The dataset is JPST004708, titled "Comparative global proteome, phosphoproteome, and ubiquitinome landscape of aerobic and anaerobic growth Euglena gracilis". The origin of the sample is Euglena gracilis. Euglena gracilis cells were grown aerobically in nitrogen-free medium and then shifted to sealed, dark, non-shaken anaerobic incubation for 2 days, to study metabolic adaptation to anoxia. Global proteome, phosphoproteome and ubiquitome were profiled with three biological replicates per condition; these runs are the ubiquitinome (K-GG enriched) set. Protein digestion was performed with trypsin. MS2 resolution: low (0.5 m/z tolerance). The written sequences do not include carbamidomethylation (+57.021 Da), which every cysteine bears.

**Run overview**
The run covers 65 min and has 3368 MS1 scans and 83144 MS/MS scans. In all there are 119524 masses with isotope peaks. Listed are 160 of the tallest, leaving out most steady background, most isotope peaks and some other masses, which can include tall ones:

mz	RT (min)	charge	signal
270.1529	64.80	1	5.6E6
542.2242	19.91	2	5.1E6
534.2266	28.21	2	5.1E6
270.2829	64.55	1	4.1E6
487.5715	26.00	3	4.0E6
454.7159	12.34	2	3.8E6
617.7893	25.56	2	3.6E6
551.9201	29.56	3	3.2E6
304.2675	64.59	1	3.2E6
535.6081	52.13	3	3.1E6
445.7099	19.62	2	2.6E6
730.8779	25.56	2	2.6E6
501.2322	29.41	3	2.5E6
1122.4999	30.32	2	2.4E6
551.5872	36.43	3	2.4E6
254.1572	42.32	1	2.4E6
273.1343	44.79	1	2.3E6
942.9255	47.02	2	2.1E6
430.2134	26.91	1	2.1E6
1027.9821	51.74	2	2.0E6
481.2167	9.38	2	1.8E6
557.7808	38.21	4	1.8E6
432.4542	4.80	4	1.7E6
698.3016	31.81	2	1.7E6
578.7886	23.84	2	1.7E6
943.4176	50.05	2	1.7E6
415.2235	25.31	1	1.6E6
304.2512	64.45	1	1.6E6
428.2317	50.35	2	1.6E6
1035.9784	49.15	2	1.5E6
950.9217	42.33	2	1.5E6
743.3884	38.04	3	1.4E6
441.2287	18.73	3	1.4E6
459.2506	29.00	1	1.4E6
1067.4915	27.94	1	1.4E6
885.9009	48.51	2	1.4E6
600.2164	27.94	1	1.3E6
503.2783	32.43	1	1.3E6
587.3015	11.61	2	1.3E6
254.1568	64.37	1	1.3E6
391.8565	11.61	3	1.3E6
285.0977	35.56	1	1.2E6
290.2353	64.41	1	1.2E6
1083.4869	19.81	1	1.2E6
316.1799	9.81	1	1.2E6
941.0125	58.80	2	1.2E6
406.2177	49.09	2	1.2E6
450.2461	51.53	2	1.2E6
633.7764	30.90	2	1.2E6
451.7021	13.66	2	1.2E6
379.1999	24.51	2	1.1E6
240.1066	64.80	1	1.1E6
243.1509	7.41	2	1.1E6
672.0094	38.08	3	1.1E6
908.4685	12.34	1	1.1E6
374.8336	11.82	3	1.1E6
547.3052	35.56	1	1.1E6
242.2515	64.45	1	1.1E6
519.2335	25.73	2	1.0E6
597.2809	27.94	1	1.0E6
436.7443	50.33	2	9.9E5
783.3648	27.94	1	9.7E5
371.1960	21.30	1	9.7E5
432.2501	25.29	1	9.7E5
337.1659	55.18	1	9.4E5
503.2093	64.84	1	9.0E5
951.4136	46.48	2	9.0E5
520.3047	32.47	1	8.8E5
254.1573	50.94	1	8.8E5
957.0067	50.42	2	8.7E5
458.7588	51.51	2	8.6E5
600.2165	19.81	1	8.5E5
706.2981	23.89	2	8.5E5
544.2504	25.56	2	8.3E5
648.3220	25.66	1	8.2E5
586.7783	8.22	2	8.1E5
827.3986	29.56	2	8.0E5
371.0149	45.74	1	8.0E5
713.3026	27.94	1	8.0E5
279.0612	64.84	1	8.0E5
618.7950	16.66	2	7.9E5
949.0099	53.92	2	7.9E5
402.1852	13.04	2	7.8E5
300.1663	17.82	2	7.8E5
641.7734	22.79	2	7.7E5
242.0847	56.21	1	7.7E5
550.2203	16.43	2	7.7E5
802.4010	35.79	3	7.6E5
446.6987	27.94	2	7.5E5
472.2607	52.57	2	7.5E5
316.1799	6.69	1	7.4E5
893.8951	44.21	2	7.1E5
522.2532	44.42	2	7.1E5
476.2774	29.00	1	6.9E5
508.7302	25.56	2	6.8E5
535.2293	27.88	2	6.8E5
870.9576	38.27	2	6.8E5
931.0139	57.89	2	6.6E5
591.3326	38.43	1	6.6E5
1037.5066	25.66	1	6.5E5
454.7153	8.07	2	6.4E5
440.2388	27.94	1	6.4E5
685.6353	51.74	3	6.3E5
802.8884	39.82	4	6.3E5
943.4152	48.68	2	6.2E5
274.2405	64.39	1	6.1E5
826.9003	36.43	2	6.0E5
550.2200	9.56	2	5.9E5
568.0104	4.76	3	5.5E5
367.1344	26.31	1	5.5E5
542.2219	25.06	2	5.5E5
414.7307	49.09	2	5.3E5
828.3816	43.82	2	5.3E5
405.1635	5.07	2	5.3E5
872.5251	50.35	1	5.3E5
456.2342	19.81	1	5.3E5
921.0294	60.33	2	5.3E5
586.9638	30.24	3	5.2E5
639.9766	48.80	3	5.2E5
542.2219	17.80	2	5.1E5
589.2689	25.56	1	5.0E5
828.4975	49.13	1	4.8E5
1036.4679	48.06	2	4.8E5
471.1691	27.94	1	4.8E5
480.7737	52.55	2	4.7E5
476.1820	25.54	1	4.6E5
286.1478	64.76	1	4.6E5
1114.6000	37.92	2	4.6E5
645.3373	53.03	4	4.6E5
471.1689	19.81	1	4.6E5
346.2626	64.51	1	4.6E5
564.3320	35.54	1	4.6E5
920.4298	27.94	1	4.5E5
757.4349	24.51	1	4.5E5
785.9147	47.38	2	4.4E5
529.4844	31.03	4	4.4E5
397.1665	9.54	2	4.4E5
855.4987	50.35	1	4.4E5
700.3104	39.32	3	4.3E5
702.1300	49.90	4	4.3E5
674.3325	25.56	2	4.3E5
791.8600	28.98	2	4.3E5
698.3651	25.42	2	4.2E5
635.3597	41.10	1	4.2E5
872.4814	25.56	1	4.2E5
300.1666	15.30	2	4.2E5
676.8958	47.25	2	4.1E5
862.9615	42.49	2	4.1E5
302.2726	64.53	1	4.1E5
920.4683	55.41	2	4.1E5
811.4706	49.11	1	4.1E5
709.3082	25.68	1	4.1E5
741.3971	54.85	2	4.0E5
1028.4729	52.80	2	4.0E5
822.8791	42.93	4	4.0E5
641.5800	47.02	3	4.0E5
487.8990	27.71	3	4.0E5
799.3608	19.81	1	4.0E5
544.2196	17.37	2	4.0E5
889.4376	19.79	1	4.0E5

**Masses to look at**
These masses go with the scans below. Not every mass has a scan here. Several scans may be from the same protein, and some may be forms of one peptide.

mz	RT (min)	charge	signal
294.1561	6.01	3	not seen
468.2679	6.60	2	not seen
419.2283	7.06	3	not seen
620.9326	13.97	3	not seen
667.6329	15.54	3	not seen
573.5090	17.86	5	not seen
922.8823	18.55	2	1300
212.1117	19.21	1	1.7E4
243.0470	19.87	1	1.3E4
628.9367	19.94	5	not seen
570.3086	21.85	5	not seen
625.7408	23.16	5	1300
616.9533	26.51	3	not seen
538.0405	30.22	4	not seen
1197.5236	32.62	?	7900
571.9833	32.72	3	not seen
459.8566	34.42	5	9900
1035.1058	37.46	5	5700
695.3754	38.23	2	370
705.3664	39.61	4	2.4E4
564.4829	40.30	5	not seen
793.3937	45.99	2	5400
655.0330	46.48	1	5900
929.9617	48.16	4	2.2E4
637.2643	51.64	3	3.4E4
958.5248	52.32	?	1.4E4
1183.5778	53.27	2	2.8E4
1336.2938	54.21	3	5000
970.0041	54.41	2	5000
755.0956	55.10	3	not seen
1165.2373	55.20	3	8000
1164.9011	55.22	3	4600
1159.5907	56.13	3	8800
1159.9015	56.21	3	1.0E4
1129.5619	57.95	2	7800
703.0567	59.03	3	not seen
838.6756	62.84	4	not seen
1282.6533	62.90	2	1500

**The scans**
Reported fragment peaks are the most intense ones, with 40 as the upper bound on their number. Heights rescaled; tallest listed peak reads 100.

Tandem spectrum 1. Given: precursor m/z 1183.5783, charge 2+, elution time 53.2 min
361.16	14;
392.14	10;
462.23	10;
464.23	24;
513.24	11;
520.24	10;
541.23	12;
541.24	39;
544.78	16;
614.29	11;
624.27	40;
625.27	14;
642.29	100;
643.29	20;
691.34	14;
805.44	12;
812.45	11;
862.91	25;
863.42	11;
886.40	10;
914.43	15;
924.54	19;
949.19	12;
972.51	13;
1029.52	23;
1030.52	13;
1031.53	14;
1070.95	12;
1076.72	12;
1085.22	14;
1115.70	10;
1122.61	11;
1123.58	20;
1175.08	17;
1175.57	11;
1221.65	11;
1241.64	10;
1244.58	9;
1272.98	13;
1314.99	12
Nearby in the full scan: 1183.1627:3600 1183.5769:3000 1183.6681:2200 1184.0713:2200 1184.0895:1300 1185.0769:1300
Fragment matches: y4 464.23; y7 +DIL 805.44; y10 +SET 1122.61; y11 +V 1221.65; y15 2+ 862.91; y18 2+ +YYT 1076.72; b4 541.24; b5 +T 642.29; b10 1244.58; b5-H2O 624.27; a4 513.24; a5 614.29; b5-H2O isotope 625.27; b5 isotope 643.29
Proposed peptide: LTYYTPDYQVSETDILAAFR
Estimated confidence: 90%
Also possible: none
Protein: Ribulose bisphosphate carboxylase large chain (rbcL, P00878, Euglena gracilis)

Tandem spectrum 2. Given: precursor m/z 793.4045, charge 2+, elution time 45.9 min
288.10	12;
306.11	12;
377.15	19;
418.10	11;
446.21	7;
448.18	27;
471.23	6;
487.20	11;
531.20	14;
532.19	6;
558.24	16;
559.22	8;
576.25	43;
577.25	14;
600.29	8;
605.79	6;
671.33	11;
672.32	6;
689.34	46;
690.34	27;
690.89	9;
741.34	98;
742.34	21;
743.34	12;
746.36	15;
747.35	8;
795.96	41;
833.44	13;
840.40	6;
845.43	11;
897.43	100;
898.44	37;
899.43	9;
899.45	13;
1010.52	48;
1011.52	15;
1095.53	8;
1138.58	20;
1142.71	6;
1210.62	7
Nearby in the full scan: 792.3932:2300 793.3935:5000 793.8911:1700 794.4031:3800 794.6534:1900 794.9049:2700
Fragment matches: y3 +M[Oxidation]HD 418.10; y4 +I 531.20; y6 +PI 741.34; y7 +V 840.40; y8 +G 897.43; y9 +I 1010.52; y10 +Q 1138.58; y11 2+ +A 605.79; b3 +ASF 306.11; b4 +A 377.15; b5 +A 448.18; b6 +Q 576.25; b7 +I 689.34; b8 +G 746.36; b9 +V 845.43; b3-H2O 288.10; b6-H2O 558.24; b7-H2O 671.33; y4 isotope 532.19; b6 isotope 577.25; b7 isotope 690.34; y6 isotope 742.34; b8 isotope 747.35; y8 isotope 898.44; y9 isotope 1011.52
Proposed peptide: ASFAAQIGVPIIM[Oxidation]HD
Estimated confidence: 98%
Also possible: none
Protein: Ribulose bisphosphate carboxylase large chain (rbcL, P00878, Euglena gracilis)

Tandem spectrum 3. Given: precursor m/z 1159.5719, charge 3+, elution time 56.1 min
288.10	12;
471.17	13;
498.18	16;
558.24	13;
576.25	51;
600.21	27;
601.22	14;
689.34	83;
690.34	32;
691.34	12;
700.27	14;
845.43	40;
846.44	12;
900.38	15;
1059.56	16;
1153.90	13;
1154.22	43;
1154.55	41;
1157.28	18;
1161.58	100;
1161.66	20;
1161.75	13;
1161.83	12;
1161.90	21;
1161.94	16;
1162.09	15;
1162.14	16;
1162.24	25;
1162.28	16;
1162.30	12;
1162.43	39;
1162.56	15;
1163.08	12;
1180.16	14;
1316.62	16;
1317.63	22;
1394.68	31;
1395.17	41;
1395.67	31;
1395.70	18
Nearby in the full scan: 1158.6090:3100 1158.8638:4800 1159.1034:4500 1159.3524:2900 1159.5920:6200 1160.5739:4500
Against scan 2, the neutral mass is about 1890.90 Da heavier. Recurring here: that scan's b6, b7 and b9.
Fragment matches: y3 +YCR 498.18; y5 +AM 700.27; y7 +SL 900.38; y23 2+ 1316.62; y25 2+ +GV 1394.68; b6 576.25; b7 +I 689.34; b9 +GV 845.43; b3-H2O 288.10; b6-H2O or y9 2+ 558.24; precursor-H2O 3+ 1153.90; b7 isotope 690.34; b9 isotope 846.44
Proposed peptide: ASFAAQIGVPIIMHDYLTGGFTANTSLAMYCR
Estimated confidence: 90%
Also possible: none
Protein: Ribulose bisphosphate carboxylase large chain (rbcL, P00878, Euglena gracilis)

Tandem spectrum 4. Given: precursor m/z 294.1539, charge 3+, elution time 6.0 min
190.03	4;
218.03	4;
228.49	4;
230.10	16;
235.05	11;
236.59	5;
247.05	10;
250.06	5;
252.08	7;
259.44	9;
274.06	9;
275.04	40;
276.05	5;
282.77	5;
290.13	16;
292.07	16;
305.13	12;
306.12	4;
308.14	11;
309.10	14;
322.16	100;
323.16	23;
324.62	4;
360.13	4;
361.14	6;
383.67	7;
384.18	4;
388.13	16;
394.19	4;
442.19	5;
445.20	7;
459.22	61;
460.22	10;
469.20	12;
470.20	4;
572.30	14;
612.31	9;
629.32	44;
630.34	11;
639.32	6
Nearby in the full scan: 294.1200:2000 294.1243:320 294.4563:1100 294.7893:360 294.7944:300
Fragment matches: y2 +FR 322.16; y3 +H 459.22; y4 +I 572.30; y5 +G 629.32; y6 2+ +H 383.67; b2 +NH 252.08; b3 +G 309.10; y2-NH3 305.13; y3-NH3 442.19; y5-NH3 612.31; b2-NH3 235.05; b3-NH3 292.07; y3 isotope 460.22; y5 isotope 630.34
Proposed peptide: NHGIHFR
Estimated confidence: 99%
Also possible: none
Protein: Ribulose bisphosphate carboxylase large chain (rbcL, P00878, Euglena gracilis)

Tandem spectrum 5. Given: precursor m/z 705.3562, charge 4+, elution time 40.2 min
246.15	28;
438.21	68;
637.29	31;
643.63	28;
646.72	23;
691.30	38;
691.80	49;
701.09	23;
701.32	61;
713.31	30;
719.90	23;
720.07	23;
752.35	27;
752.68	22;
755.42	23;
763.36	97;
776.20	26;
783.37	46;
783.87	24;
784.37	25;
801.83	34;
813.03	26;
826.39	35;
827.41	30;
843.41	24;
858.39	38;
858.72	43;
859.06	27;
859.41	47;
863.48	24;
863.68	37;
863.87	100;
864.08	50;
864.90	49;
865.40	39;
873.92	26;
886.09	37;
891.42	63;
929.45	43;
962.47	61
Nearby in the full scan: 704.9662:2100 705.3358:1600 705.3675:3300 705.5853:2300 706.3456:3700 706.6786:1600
Fragment matches: y2 +VK 246.15; y7 763.36; y8 +Q 891.42; y9 +A 962.47; y21 3+ 826.39; b10 2+ 691.30; b12 2+ +AI 783.37; b13 2+ +Y 865.40; b14 2+ +K 929.45; b21 3+ 858.72; precursor-H2O 4+ 701.09
Proposed peptide: WRDRFLFCAEAIYKAQTETGEVK
Estimated confidence: 99%
Also possible: none
Protein: Ribulose bisphosphate carboxylase large chain (rbcL, P00878, Euglena gracilis)

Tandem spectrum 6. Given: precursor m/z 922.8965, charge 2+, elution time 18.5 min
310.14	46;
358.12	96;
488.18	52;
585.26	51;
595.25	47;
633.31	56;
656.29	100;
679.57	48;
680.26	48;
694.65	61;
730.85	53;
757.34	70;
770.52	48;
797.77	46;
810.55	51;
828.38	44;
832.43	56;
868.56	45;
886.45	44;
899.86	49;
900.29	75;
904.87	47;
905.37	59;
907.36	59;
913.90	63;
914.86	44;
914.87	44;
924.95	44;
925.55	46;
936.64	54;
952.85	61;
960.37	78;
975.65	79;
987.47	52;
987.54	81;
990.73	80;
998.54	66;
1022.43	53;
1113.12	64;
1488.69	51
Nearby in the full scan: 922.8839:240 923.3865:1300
Fragment matches: y2 +YK 310.14; y7 960.37; y10 2+ +TAG 595.25; b3 +GHY 358.12; b5 +LN 585.26; b6 +A 656.29; b7 +T 757.34; b8 +A 828.38; precursor-H2O 2+ 913.90
Proposed peptide: GHYLNATAGTCEEMYK
Estimated confidence: 90%
Also possible: none
Protein: Ribulose bisphosphate carboxylase large chain (rbcL, P00878, Euglena gracilis)

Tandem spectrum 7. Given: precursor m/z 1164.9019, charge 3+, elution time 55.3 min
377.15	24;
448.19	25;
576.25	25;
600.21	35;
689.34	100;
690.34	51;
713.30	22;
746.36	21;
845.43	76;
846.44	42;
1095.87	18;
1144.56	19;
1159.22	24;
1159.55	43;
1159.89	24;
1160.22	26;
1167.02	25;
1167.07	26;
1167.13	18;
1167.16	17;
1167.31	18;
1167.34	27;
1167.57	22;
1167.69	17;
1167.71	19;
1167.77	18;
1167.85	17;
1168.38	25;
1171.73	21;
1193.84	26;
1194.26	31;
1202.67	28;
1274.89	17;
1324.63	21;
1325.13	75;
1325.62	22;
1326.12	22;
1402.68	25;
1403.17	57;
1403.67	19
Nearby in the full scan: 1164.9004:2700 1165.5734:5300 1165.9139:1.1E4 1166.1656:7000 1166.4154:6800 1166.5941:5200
Against scan 3, the neutral mass is about 15.99 Da heavier. Recurring here: that scan's b6, b7 and b9. Shifted by that mass, divided by the ion's charge: scan 3's y23 2+ to 1324.63, y25 2+ to 1402.68.
Fragment matches: y23 2+ 1324.63; y25 2+ +GV 1402.68; b4 377.15; b5 +A 448.19; b6 +Q 576.25; b7 +I 689.34; b8 +G 746.36; b9 +V 845.43; b21 2+ 1095.87; precursor-H2O 3+ 1159.22; b7 isotope 690.34; b9 isotope 846.44
Proposed peptide: ASFAAQIGVPIIMHDYLTGGFTANTSLAM[Oxidation]YCR
Estimated confidence: 80%
Also possible: ASFAAQIGVPIIM[Oxidation]HDYLTGGFTANTSLAMYCR (5%)
Protein: Ribulose bisphosphate carboxylase large chain (rbcL, P00878, Euglena gracilis)

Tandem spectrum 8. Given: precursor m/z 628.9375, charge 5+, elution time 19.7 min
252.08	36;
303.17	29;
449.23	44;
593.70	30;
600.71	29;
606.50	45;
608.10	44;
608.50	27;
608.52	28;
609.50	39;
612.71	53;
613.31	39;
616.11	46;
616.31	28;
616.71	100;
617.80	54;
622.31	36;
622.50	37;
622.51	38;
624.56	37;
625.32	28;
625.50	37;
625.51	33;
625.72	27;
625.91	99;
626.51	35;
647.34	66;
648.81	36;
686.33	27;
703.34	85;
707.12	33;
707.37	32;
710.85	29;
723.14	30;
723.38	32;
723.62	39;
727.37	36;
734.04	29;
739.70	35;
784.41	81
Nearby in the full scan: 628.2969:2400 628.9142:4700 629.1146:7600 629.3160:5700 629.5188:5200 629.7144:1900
Fragment matches: y3 +VGK 303.17; y7 647.34; y8 +H 784.41; b2 +NH 252.08
Proposed peptide: NHGIHFRVLAKTLRM[Oxidation]SGGDHLHSGTVVGK
Estimated confidence: 90%
Also possible: none
Protein: Ribulose bisphosphate carboxylase large chain (rbcL, P00878, Euglena gracilis)

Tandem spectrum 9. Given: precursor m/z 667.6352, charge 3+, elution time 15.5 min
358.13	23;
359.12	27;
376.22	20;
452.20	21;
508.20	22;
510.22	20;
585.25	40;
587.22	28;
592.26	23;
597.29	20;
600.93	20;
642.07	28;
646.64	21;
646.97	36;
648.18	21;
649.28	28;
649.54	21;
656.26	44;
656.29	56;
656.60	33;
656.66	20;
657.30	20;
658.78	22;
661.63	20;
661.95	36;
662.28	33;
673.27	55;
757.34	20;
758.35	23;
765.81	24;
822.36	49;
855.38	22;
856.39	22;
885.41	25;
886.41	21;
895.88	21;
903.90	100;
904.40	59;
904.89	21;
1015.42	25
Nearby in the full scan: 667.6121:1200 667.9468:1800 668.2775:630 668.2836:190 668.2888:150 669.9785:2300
Against scan 6, this peptide measures about 156.11 Da heavier. Shared peaks include that scan's b3, b5, b6 and b7. Shifted by that mass, divided by the ion's charge: that scan's y10 2+ to 673.27 (y11 2+ here).
Fragment matches: y4 597.29; y6 +EE 855.38; y7 +C 1015.42; y7 2+ 508.20; y9 2+ +GT 587.22; y11 2+ +TA 673.27; y13 2+ +NA 765.81; y14 2+ +L 822.36; y15 2+ +Y 903.90; b3 +GHY 358.13; b5 +LN 585.25; b6 +A 656.29; b7 +T 757.34; b9 +AG 885.41; precursor-H2O 3+ 661.95
Proposed peptide: GHYLNATAGTCEEMYKR
Estimated confidence: 99%
Also possible: none
Protein: Ribulose bisphosphate carboxylase large chain (rbcL, P00878, Euglena gracilis)

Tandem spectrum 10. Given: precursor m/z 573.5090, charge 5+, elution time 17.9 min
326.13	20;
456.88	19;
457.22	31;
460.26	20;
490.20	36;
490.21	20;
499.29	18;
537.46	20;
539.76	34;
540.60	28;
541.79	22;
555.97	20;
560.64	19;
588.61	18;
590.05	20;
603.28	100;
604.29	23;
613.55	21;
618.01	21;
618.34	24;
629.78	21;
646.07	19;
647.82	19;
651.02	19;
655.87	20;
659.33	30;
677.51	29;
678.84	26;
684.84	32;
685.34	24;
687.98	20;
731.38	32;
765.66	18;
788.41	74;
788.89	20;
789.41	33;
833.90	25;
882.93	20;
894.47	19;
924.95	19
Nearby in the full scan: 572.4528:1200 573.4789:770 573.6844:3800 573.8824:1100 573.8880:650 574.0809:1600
Fragment matches: y4 490.20; y5 +L 603.28; y6 +K 731.38; y7 +G 788.41; y13 2+ 684.84; y13 3+ 457.22; y18 2+ 924.95; b10 2+ 537.46; y5 isotope 604.29
Proposed peptide: VLAKTLRM[Oxidation]SGGDHLHSGTVVGKLEGER
Estimated confidence: 90%
Also possible: none
Protein: Ribulose bisphosphate carboxylase large chain (rbcL, P00878, Euglena gracilis)

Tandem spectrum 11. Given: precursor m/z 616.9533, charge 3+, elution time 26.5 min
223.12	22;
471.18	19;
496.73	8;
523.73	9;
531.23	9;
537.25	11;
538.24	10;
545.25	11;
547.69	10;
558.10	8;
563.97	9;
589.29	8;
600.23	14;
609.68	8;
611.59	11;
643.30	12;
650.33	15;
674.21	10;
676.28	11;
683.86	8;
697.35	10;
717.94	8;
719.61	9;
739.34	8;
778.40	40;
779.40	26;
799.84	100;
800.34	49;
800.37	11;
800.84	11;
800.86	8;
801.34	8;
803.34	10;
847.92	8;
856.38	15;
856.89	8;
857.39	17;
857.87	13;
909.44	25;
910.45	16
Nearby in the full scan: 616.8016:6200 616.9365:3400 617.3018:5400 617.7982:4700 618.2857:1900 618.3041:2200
Fragment matches: y4 537.25; y5 +I 650.33; y6 +Q 778.40; y7 +M 909.44; y8 2+ +H 523.73; y11 2+ +GSC 676.28; y13 2+ +FT 799.84; y14 2+ +I 856.38; b6 643.30; b7 +C 803.34; b10 2+ +HMQ 600.23; a2 223.12; b8 2+ or a4 471.18; y6 isotope 779.40; y7 isotope 910.45
Proposed peptide: HIFTGSCHMQIQFSR
Estimated confidence: 99%
Also possible: none
Protein: Polypyrimidine tract-binding protein 1/2 (PTBP-A, A0AA51UAN1, Euglena gracilis)

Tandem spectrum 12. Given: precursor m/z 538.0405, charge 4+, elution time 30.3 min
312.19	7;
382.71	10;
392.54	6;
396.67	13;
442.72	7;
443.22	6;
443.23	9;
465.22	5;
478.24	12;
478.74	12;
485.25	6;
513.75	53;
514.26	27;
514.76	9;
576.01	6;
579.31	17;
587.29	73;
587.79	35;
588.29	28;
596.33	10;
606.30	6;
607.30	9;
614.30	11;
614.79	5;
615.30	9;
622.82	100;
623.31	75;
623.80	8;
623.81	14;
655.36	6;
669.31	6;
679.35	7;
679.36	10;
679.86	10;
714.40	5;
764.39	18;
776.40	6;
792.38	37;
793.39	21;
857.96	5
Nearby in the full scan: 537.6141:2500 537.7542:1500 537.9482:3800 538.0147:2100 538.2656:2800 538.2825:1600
Fragment matches: y5 596.33; y7 2+ +CK 442.72; y8 2+ +A 478.24; y9 2+ +A 513.75; y10 2+ +F 587.29; y11 2+ +A 622.82; y12 2+ +I 679.86; b6 606.30; b7 +W 792.38; b7 2+ 396.67; y5-NH3 579.31; a5 465.22; b7 isotope 793.39
Proposed peptide: YSGKGIWIAFAACKPRPAR
Estimated confidence: 99%
Also possible: none
Protein: Polypyrimidine tract-binding protein 1/2 (PTBP-A, A0AA51UAN1, Euglena gracilis)

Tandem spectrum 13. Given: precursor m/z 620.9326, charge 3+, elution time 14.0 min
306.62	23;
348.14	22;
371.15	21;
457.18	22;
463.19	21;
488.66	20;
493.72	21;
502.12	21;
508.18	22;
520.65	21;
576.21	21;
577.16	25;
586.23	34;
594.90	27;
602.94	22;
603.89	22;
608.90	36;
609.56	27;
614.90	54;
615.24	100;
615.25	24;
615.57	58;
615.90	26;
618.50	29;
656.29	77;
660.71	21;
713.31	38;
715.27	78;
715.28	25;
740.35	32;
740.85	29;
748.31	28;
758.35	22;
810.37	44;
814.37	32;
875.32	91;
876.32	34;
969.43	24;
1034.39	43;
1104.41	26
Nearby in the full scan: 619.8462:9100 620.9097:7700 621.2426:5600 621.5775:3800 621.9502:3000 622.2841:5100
Against scan 9, this peptide measures about 140.11 Da lighter. Shared peaks include scan 9's b6. Shifted by that mass: that scan's y4 to 457.18 (y3 here), y6 to 715.27 (y5 here), y7 to 875.32 (y6 here).
Fragment matches: y3 +M[Oxidation]YK 457.18; y4 +E 586.23; y5 +E 715.27; y6 +C 875.32; y7 2+ +T 488.66; y9 +AG 1104.41; b6 656.29; b10 2+ 493.72; y8-H2O 2+ 508.18; b7-NH3 740.35; b8-H2O 810.37; b10-NH3 969.43; precursor-H2O 3+ 615.24; y6 isotope 876.32
Proposed peptide: GHYLNATAGTCEEM[Oxidation]YK
Estimated confidence: 90%
Also possible: none
Protein: Ribulose bisphosphate carboxylase large chain (rbcL, P00878, Euglena gracilis)

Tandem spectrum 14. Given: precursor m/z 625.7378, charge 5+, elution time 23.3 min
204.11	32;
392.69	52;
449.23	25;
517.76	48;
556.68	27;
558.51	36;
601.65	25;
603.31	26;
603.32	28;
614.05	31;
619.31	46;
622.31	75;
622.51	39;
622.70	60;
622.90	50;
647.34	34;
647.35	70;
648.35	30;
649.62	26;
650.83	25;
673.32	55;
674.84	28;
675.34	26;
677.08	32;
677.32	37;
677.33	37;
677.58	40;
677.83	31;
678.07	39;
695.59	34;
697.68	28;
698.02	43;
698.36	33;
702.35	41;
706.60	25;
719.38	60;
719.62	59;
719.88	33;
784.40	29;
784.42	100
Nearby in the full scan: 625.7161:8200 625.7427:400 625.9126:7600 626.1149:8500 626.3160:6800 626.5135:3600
Fragment matches: y2 +GK 204.11; y7 647.35; y8 +H 784.42; y9 2+ +L 449.23; b19 3+ 698.02; precursor-H2O 5+ 622.31; y7 isotope 648.35
Proposed peptide: NHGIHFRVLAKTLRMSGGDHLHSGTVVGK
Estimated confidence: 90%
Also possible: none
Protein: Ribulose bisphosphate carboxylase large chain (rbcL, P00878, Euglena gracilis)

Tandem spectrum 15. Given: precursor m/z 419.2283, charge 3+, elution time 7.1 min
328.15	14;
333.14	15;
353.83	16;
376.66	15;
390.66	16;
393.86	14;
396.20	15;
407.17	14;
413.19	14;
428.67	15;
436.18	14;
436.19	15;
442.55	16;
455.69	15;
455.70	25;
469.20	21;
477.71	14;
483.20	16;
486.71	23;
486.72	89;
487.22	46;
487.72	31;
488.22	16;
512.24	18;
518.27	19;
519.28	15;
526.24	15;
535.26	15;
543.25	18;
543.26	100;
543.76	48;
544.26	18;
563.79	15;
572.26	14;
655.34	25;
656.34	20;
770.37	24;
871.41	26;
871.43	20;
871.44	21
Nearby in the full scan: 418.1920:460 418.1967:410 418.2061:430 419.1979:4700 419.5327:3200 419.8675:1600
Fragment matches: y3 +TK[GG]R 518.27; y4 +H 655.34; y4 2+ 328.15; y5 +D 770.37; y6 +T 871.41; y6 2+ 436.19; y7 2+ +T 486.72; y8 2+ +L 543.26
Proposed peptide: GLLTTDHTK[GG]R
Estimated confidence: 99%
Also possible: none
Protein: cAMP-dependent protein kinase catalytic subunit (EPK2, Q9SXP9, Euglena gracilis)

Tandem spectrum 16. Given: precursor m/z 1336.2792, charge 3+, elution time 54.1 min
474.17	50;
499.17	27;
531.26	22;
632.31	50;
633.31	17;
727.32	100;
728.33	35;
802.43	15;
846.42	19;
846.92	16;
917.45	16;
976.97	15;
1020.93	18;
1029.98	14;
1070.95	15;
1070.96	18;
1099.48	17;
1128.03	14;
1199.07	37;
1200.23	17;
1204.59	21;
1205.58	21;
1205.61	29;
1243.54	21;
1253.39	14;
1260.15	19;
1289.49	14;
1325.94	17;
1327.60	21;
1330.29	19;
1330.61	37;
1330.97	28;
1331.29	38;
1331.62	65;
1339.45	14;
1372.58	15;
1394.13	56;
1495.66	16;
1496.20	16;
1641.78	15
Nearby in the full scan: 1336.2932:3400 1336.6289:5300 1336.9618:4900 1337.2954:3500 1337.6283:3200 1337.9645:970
Fragment matches: y4 531.26; y5 +T 632.31; y7 +GL 802.43; y8 +D 917.45; y10 +WT 1204.59; y14 2+ 846.42; y20 2+ 1128.03; b4 474.17; b7 +PGV 727.32; b22-H2O 2+ or b22-NH3 2+ 1070.95; b29 2+ or b15-NH3 1495.66; precursor-H2O 3+ 1330.61; y5 isotope 633.31; b7 isotope 728.33
Proposed peptide: M[Oxidation]TPQPGVPAEECGAAVAAESSTGTWTTVWTDGLTQLDR
Estimated confidence: 60%
Also possible: something unlisted (40%)
Protein: Ribulose bisphosphate carboxylase large chain (rbcL, P00878, Euglena gracilis), if the peptide is right

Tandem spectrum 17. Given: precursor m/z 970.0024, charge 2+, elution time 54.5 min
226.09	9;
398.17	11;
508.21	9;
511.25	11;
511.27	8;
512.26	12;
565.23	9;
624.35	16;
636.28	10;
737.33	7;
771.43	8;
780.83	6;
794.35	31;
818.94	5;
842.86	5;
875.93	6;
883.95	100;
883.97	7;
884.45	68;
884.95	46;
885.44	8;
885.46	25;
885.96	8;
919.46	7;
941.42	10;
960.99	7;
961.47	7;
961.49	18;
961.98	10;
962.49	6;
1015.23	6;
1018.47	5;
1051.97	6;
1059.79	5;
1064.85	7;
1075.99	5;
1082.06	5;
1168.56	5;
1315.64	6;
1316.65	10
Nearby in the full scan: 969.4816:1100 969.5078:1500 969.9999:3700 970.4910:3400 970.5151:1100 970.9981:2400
Fragment matches: y4 508.21; y5 +G 565.23; y6 +A 636.28; y7 +T 737.33; y8 +G 794.35; y9 +F 941.42; y11 +NL 1168.56; y12 +F 1315.64; y16 2+ 883.95; b4 398.17; b5 +I 511.25; b6 +L 624.35; b7 +F 771.43; b8 +N 885.46; precursor-H2O 2+ 960.99; precursor-NH3 2+ 961.98
Proposed peptide: ATPQILFNLFGTAGDVM[Oxidation]K
Estimated confidence: 99%
Also possible: none
Protein: Polypyrimidine tract-binding protein 1/2 (PTBP-A, A0AA51UAN1, Euglena gracilis)

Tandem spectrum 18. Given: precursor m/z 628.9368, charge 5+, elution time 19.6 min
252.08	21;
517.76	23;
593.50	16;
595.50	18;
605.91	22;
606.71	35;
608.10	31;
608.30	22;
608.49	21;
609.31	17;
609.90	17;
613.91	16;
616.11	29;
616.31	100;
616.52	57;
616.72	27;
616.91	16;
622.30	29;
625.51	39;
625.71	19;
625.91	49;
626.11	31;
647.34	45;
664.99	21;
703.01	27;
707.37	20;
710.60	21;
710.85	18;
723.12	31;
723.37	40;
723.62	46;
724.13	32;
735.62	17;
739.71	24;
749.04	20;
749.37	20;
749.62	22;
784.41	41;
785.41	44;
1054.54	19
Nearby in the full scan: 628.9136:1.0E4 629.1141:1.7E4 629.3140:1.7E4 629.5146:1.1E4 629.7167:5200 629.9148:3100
The same precursor as scan 8 and at about the same time. Recurring here: that scan's b2, y7 and y8.
Fragment matches: y7 647.34; y8 +H 784.41; y10 2+ +HL 517.76; y15 2+ 749.62; b2 +NH 252.08; b18 3+ 664.99; b19 2+ +D 1054.54; precursor-H2O 5+ 625.51
Proposed peptide: NHGIHFRVLAKTLRM[Oxidation]SGGDHLHSGTVVGK
Estimated confidence: 90%
Also possible: none
Protein: Ribulose bisphosphate carboxylase large chain (rbcL, P00878, Euglena gracilis)

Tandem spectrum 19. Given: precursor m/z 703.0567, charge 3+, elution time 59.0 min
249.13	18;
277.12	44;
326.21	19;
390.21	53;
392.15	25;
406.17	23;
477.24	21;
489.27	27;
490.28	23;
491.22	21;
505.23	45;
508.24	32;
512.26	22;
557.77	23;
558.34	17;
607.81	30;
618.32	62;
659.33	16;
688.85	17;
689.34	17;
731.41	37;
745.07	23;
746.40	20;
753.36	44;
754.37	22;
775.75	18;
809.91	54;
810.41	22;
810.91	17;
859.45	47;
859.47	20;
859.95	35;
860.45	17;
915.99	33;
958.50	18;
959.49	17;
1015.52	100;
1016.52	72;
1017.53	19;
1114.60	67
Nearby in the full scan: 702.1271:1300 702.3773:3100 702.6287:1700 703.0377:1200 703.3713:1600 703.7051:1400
Fragment matches: y4 512.26; y5 +F 659.33; y8 +GEL 958.50; y9 +G 1015.52; y9 2+ 508.24; y10 +V 1114.60; y10 2+ 557.77; y11 2+ +V 607.81; y12 2+ +Y 688.85; y13 2+ +E 753.36; y14 2+ +L 809.91; y15 2+ +V 859.45; y16 2+ +I 915.99; b2 +LY 277.12; b3 +I 390.21; b4 +V 489.27; b6 +LE 731.41; a2 249.13; y9 isotope 1016.52
Proposed peptide: LYIVLEYVVGGELFSHLR
Estimated confidence: 99%
Also possible: none
Protein: cAMP-dependent protein kinase catalytic subunit (EPK2, Q9SXP9, Euglena gracilis)

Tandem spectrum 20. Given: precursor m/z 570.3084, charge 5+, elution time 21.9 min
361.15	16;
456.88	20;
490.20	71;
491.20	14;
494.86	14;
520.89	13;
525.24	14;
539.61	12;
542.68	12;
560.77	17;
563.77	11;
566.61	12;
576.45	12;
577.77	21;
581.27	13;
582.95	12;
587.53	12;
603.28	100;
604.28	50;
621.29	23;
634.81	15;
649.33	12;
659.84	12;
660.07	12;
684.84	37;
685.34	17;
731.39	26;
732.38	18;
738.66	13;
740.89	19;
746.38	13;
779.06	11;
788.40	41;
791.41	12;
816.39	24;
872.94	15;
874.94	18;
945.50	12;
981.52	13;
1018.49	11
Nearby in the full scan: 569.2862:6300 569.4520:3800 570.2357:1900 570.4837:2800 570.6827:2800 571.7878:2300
Relative to scan 10, the neutral mass is about 16.00 Da lighter. The peaks in common include that scan's y4, y5, y6, y7 and y13 2+.
Fragment matches: y3 +GER 361.15; y4 +E 490.20; y5 +L 603.28; y6 +K 731.39; y7 +G 788.40; y13 2+ 684.84; y14 3+ +L 494.86; y4 isotope 491.20; y5 isotope 604.28
Proposed peptide: VLAKTLRMSGGDHLHSGTVVGKLEGER
Estimated confidence: 90%
Also possible: none
Protein: Ribulose bisphosphate carboxylase large chain (rbcL, P00878, Euglena gracilis)

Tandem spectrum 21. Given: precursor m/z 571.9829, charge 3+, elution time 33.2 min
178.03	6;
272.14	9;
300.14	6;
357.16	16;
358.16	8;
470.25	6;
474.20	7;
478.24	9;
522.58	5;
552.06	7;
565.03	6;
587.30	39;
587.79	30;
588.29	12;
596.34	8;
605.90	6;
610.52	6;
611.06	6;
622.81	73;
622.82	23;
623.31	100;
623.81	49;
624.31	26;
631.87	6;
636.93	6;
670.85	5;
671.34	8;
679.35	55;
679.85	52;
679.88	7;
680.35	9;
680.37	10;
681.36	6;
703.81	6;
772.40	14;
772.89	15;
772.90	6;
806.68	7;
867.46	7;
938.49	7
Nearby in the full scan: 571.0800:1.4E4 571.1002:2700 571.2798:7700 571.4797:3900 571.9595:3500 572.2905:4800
Against scan 12, the neutral mass is about 435.21 Da lighter. The peaks in common include that scan's y5, y8 2+, y10 2+ and y11 2+. Shifted by that mass: scan 12's b7 to 357.16 (b3 here).
Fragment matches: y5 596.34; y8 2+ +ACK 478.24; y10 2+ +FA 587.30; y11 2+ +A 623.31; y12 2+ +I 679.35; y13 2+ +W 772.89; b3 +GIW 357.16; b4 +I 470.25; y7-NH3 867.46; y8-NH3 938.49; b6-NH3 or y12-NH3 2+ 671.34
Proposed peptide: GIWIAFAACKPRPAR
Estimated confidence: 90%
Also possible: none
Protein: Polypyrimidine tract-binding protein 1/2 (PTBP-A, A0AA51UAN1, Euglena gracilis)

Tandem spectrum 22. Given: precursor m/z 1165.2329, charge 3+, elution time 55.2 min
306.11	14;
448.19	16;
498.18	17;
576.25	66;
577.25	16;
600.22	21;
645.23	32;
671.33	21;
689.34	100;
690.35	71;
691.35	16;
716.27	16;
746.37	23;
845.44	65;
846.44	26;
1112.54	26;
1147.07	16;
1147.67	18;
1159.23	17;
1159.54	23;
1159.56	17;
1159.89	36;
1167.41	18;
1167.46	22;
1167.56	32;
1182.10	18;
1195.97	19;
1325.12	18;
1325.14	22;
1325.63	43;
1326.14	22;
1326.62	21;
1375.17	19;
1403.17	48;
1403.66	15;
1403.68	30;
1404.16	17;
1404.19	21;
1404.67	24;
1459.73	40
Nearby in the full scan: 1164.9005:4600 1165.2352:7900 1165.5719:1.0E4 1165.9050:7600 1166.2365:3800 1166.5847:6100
Relative to scan 3, this peptide measures about 16.98 Da heavier. Recurring here: scan 3's b6, b7, b9 and y3. Moved by the same mass, divided by the ion's charge: scan 3's y23 2+ to 1325.14, y25 2+ to 1403.17.
Fragment matches: y3 +YCR 498.18; y4 +M[Oxidation] 645.23; y5 +A 716.27; y23 2+ 1325.14; y25 2+ +GV 1403.17; y26 2+ +I 1459.73; y30 3+ 1112.54; b3 +ASF 306.11; b5 +AA 448.19; b6 +Q 576.25; b7 +I 689.34; b8 +G 746.37; b9 +V 845.44; b7-H2O 671.33; precursor-H2O 3+ 1159.54; b6 isotope 577.25; b9 isotope 846.44
Proposed peptide: ASFAAQIGVPIIMHDYLTGGFTAN[Deamidated]TSLAM[Oxidation]YCR
Estimated confidence: 55%
Also possible: something unlisted (45%)
Protein: Ribulose bisphosphate carboxylase large chain (rbcL, P00878, Euglena gracilis), if the peptide is right

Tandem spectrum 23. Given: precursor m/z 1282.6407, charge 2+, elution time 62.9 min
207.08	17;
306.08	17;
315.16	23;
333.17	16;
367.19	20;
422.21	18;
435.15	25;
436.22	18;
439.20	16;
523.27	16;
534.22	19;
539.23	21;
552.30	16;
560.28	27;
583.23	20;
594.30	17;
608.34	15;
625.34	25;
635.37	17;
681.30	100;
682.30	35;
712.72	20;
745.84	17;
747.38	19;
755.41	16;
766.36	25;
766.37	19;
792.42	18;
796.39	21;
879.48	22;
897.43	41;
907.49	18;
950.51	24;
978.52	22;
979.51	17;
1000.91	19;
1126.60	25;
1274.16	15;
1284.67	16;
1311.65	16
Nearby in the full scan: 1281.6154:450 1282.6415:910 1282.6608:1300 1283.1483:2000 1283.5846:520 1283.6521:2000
Fragment matches: y7 897.43; b6 681.30; b8 +IL 907.49; b9 +A 978.52; y6-H2O 792.42; b4-H2O 435.15; a7 766.36; a9 950.51; a8 or y7-H2O 879.48; b6 isotope 682.30; b9 isotope 979.51
Proposed peptide: FYAAEVILAFEYIHSMDILYR
Estimated confidence: 90%
Also possible: none
Protein: cAMP-dependent protein kinase catalytic subunit (EPK2, Q9SXP9, Euglena gracilis)

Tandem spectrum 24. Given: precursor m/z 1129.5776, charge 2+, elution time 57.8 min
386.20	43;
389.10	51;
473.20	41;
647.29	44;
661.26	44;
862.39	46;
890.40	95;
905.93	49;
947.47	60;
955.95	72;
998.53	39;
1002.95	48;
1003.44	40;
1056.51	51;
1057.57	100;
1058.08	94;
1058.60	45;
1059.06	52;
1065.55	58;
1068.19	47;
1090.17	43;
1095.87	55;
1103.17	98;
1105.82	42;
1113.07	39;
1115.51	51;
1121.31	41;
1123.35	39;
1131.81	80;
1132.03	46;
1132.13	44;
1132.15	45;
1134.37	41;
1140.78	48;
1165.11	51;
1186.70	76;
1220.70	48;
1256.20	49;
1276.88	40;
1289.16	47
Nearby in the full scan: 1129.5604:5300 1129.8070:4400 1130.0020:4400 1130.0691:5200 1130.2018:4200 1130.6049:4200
Fragment matches: -
Proposed peptide: unidentified

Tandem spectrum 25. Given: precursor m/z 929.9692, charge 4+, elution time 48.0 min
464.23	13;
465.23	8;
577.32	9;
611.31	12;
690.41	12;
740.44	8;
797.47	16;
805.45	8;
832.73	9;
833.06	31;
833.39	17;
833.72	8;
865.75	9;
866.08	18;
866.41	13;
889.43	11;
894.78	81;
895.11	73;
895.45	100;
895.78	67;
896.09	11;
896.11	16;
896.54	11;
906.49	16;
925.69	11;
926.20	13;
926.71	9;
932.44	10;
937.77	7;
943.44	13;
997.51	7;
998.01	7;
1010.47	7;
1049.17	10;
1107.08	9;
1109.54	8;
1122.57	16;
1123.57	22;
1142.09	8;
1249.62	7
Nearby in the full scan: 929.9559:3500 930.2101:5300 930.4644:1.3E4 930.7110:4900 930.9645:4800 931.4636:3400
Compared with scan 1, the neutral mass is about 1350.71 Da heavier. Recurring here: that scan's y4, y7 and y10.
Fragment matches: y4 464.23; y5 +L 577.32; y6 +I 690.41; y7 +D 805.45; y8 +T 906.49; y10 +SE 1122.57; y11 2+ +V 611.31; b18 2+ 997.51; b22 3+ 833.06; b23 3+ +V 866.08; b24 3+ +S 894.78; precursor-H2O 4+ 925.69
Proposed peptide: TGAGFKAGVKDYRLTYYTPDYQVSETDILAAFR
Estimated confidence: 90%
Also possible: none
Protein: Ribulose bisphosphate carboxylase large chain (rbcL, P00878, Euglena gracilis)

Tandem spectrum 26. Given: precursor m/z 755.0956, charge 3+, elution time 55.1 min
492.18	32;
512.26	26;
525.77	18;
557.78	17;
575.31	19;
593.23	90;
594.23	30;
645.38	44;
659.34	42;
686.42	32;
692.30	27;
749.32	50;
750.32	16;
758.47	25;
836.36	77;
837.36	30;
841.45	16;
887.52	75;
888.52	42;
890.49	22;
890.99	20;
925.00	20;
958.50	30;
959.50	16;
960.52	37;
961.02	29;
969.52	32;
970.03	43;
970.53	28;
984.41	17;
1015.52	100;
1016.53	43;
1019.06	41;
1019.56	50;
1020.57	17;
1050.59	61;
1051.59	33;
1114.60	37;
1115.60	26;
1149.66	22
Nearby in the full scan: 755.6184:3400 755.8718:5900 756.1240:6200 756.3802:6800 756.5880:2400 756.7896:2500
Against scan 19, the neutral mass is about 156.12 Da heavier. The peaks in common include that scan's y4, y5, y8, y9, y10 and y10 2+. Shifted by that mass: scan 19's b4 to 645.38 (b5 here), b6 to 887.52 (b7 here).
Fragment matches: y4 512.26; y5 +F 659.34; y8 +GEL 958.50; y9 +G 1015.52; y10 +V 1114.60; y10 2+ 557.78; b5 645.38; b6 +L 758.47; b7 +E 887.52; b8 +Y 1050.59; b8 2+ 525.77; b9 +V 1149.66; b9 2+ 575.31; precursor-H2O 3+ 749.32; b7 isotope 888.52; y8 isotope 959.50; y9 isotope 1016.53; b8 isotope 1051.59; y10 isotope 1115.60
Proposed peptide: RLYIVLEYVVGGELFSHLR
Estimated confidence: 99%
Also possible: none
Protein: cAMP-dependent protein kinase catalytic subunit (EPK2, Q9SXP9, Euglena gracilis)

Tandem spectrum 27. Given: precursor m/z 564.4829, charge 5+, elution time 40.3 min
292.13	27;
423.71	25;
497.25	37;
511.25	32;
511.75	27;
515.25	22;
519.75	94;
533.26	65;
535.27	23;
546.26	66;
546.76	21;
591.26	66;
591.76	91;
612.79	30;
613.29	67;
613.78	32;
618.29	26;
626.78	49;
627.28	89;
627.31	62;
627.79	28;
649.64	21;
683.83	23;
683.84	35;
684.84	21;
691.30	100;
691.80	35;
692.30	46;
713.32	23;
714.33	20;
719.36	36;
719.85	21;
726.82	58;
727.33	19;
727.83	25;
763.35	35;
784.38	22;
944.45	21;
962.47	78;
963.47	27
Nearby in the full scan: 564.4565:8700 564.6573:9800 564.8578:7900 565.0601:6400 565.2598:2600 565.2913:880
The same neutral mass as scan 5, in a different charge state and at about the same time. The peaks in common include that scan's b10 2+, y7 and y9.
Fragment matches: y5 533.26; y7 +TE 763.35; y9 +AQ 962.47; y11 2+ +YK 627.28; y12 2+ +I 683.84; y13 2+ +A 719.36; y14 2+ +E 784.38; y15 3+ +A 546.76; b7 2+ 511.25; b8 2+ +C 591.26; b10 2+ +AE 691.30; b11 2+ +A 726.82; y5-H2O 515.25; y9-H2O 944.45; y9 isotope 963.47
Proposed peptide: WRDRFLFCAEAIYKAQTETGEVK
Estimated confidence: 99%
Also possible: none
Protein: Ribulose bisphosphate carboxylase large chain (rbcL, P00878, Euglena gracilis)

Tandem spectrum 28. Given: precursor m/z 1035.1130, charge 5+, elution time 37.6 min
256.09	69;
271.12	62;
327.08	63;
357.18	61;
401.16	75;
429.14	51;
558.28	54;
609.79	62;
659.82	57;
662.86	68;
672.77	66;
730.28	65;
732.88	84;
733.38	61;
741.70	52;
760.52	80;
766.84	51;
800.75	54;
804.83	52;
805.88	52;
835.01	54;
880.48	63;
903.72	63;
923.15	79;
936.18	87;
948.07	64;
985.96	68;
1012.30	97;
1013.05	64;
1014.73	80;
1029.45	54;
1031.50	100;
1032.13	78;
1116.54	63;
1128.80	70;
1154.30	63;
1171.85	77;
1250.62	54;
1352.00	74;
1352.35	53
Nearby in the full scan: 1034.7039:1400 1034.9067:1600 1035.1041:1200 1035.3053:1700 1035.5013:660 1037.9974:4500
Fragment matches: -
Proposed peptide: no confident match

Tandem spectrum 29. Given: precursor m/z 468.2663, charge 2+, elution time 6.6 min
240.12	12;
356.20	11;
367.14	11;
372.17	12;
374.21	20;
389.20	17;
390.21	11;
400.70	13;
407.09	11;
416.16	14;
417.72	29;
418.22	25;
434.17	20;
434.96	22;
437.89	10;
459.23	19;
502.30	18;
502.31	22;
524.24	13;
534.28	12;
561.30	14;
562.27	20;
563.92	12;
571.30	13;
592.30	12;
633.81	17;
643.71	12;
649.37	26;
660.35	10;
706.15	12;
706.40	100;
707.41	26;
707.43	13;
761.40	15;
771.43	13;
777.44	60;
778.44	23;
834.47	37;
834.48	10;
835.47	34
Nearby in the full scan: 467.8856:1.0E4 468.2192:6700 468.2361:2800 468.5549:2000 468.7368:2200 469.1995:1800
Fragment matches: y4 374.21; y5 +K 502.31; y6 +F 649.37; y7 +G 706.40; y8 +A 777.44; y8 2+ 389.20; y9 +G 834.47; y9 2+ 417.72; b5 434.17; b6 +K 562.27; y4-H2O 356.20; b5-H2O 416.16; b9-H2O 771.43; a6 534.28; precursor-H2O 2+ 459.23; y7 isotope 707.41; y8 isotope 778.44
Proposed peptide: TGAGFKAGVK
Estimated confidence: 99%
Also possible: none
Protein: Ribulose bisphosphate carboxylase large chain (rbcL, P00878, Euglena gracilis)

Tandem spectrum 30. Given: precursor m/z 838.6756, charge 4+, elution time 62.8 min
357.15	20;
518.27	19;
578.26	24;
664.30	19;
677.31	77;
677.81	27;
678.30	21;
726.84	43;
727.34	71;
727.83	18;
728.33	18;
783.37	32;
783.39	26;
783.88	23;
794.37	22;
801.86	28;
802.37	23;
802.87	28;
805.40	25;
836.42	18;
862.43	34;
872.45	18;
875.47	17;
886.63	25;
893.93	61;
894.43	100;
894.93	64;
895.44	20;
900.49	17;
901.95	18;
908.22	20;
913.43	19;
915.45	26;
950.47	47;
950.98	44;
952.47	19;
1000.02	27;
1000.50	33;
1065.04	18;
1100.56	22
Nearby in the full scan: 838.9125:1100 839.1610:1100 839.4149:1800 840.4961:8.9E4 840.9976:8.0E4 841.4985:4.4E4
Fragment matches: y7 913.43; y12 2+ 801.86; y14 2+ +LA 894.43; y15 2+ +I 950.47; y16 2+ +V 1000.50; y17 2+ +E 1065.04; y18 2+ +A 1100.56; b12 2+ 677.31; b13 2+ +V 727.34; b14 2+ +I 783.37; b16 2+ +LA 875.47
Proposed peptide: FPNDVAKFYAAEVILAFEYIHSM[Oxidation]DILYR
Estimated confidence: 90%
Also possible: none
Protein: cAMP-dependent protein kinase catalytic subunit (EPK2, Q9SXP9, Euglena gracilis)

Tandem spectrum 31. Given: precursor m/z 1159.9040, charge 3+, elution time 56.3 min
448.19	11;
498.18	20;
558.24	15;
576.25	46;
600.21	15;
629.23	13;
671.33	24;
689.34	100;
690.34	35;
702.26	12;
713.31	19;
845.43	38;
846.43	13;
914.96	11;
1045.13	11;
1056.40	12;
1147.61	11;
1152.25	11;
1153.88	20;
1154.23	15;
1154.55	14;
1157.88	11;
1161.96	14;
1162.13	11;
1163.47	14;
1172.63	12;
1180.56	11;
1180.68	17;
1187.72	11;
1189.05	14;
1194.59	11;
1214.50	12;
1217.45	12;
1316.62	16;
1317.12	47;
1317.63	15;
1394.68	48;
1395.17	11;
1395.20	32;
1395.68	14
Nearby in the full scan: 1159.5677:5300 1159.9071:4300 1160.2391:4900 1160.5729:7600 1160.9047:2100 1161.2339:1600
Fragment matches: y3 +YCR 498.18; y4 +M 629.23; y23 2+ 1316.62; y25 2+ +GV 1394.68; b5 448.19; b6 +Q 576.25; b7 +I 689.34; b9 +GV 845.43; b17 2+ 914.96; b7-H2O 671.33; b23-H2O 2+ 1172.63; b6-H2O or y9 2+ 558.24; precursor-H2O 3+ 1153.88; b7 isotope 690.34; b9 isotope 846.43
Proposed peptide: ASFAAQIGVPIIMHDYLTGGFTANTSLAMYCR picked at isotope +1
Estimated confidence: 75%
Also possible: ASFAAQIGVPIIMHDYLTGGFTAN[Deamidated]TSLAMYCR (10%); something unlisted (15%)
Protein: Ribulose bisphosphate carboxylase large chain (rbcL, P00878, Euglena gracilis)

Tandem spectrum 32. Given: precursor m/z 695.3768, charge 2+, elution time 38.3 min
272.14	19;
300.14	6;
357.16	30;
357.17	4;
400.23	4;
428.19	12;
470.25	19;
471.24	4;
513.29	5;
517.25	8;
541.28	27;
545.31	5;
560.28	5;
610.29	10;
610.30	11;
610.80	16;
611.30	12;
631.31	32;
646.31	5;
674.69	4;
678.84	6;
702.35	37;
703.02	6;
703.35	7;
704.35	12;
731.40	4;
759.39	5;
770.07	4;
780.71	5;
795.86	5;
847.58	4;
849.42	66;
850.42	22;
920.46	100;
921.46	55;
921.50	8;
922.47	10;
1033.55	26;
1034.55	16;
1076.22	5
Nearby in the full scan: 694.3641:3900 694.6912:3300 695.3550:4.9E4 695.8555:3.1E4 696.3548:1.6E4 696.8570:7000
Relative to scan 21, the neutral mass is about 324.19 Da lighter. Shared peaks include that scan's b3 and b4. Shifted by that mass, divided by the ion's charge: scan 21's y5 to 272.14 (y2 here), y12 2+ to 517.25 (y9 2+ here), y13 2+ to 610.80 (y10 2+ here).
Fragment matches: y2 +PR 272.14; y3 +K 400.23; y4 +C 560.28; y5 +A 631.31; y6 +A 702.35; y7 +F 849.42; y8 +A 920.46; y9 +I 1033.55; y9 2+ 517.25; y10 2+ +W 610.80; b3 +GIW 357.16; b4 +I 470.25; b5 +A 541.28; b7 +FA 759.39; a5 513.29; a7 731.40; b4 isotope 471.24; y7 isotope 850.42; y8 isotope 921.46; y9 isotope 1034.55
Proposed peptide: GIWIAFAACKPR
Estimated confidence: 99%
Also possible: none
Protein: Polypyrimidine tract-binding protein 1/2 (PTBP-A, A0AA51UAN1, Euglena gracilis)

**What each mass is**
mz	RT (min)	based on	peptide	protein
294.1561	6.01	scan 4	NHGIHFR	rbcL
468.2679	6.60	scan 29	TGAGFKAGVK	rbcL
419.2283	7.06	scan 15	GLLTTDHTK[GG]R	EPK2
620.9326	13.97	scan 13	GHYLNATAGTCEEM[Oxidation]YK	rbcL
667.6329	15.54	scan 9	GHYLNATAGTCEEMYKR	rbcL
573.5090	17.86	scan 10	VLAKTLRM[Oxidation]SGGDHLHSGTVVGKLEGER	rbcL
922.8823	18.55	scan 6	GHYLNATAGTCEEMYK	rbcL
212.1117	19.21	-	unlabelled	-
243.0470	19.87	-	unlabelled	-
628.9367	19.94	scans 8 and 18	NHGIHFRVLAKTLRM[Oxidation]SGGDHLHSGTVVGK	rbcL
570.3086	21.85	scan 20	VLAKTLRMSGGDHLHSGTVVGKLEGER	rbcL
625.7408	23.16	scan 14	NHGIHFRVLAKTLRMSGGDHLHSGTVVGK	rbcL
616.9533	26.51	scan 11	HIFTGSCHMQIQFSR	PTBP-A
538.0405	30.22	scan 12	YSGKGIWIAFAACKPRPAR	PTBP-A
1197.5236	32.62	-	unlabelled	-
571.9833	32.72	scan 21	GIWIAFAACKPRPAR	PTBP-A
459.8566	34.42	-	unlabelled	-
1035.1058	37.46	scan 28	unlabelled	-
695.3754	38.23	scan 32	GIWIAFAACKPR	PTBP-A
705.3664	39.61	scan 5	WRDRFLFCAEAIYKAQTETGEVK	rbcL
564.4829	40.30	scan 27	WRDRFLFCAEAIYKAQTETGEVK	rbcL
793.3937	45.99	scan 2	ASFAAQIGVPIIM[Oxidation]HD	rbcL
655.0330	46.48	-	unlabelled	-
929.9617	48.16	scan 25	TGAGFKAGVKDYRLTYYTPDYQVSETDILAAFR	rbcL
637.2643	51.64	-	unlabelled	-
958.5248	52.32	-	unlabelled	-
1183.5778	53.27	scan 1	LTYYTPDYQVSETDILAAFR	rbcL
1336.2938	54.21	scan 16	M[Oxidation]TPQPGVPAEECGAAVAAESSTGTWTTVWTDGLTQLDR (uncertain)	rbcL, if the peptide is right
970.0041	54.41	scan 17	ATPQILFNLFGTAGDVM[Oxidation]K	PTBP-A
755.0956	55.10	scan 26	RLYIVLEYVVGGELFSHLR	EPK2
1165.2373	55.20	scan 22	ASFAAQIGVPIIMHDYLTGGFTAN[Deamidated]TSLAM[Oxidation]YCR (uncertain)	rbcL, if the peptide is right
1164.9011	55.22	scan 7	ASFAAQIGVPIIMHDYLTGGFTANTSLAM[Oxidation]YCR (site uncertain)	rbcL
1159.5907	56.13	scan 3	ASFAAQIGVPIIMHDYLTGGFTANTSLAMYCR	rbcL
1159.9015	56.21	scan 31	ASFAAQIGVPIIMHDYLTGGFTANTSLAMYCR picked at isotope +1 (modification uncertain)	rbcL
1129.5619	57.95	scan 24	unlabelled	-
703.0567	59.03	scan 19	LYIVLEYVVGGELFSHLR	EPK2
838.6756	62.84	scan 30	FPNDVAKFYAAEVILAFEYIHSM[Oxidation]DILYR	EPK2
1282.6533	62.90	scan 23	FYAAEVILAFEYIHSMDILYR	EPK2

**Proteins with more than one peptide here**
- Scans 1, 2, 3, 4, 5, 6, 7, 8, 9, 10, 13, 14, 18, 20, 25, 27, 29 and 31: 11 peptides of Ribulose bisphosphate carboxylase large chain (rbcL, P00878, Euglena gracilis). These scans cover residues 9-41, 214-285 and 306-339 of its 475 residues. Scans 16 and 22 may belong here too.
- Scans 11, 12, 17, 21 and 32: 5 peptides of Polypyrimidine tract-binding protein 1/2 (PTBP-A, A0AA51UAN1, Euglena gracilis). These scans cover residues 185-199, 307-324 and 480-498 of its 561 residues.
- Scans 15, 19, 23, 26 and 30: 5 peptides of cAMP-dependent protein kinase catalytic subunit (EPK2, Q9SXP9, Euglena gracilis). These scans cover residues 94-112, 117-144 and 250-259 of its 336 residues.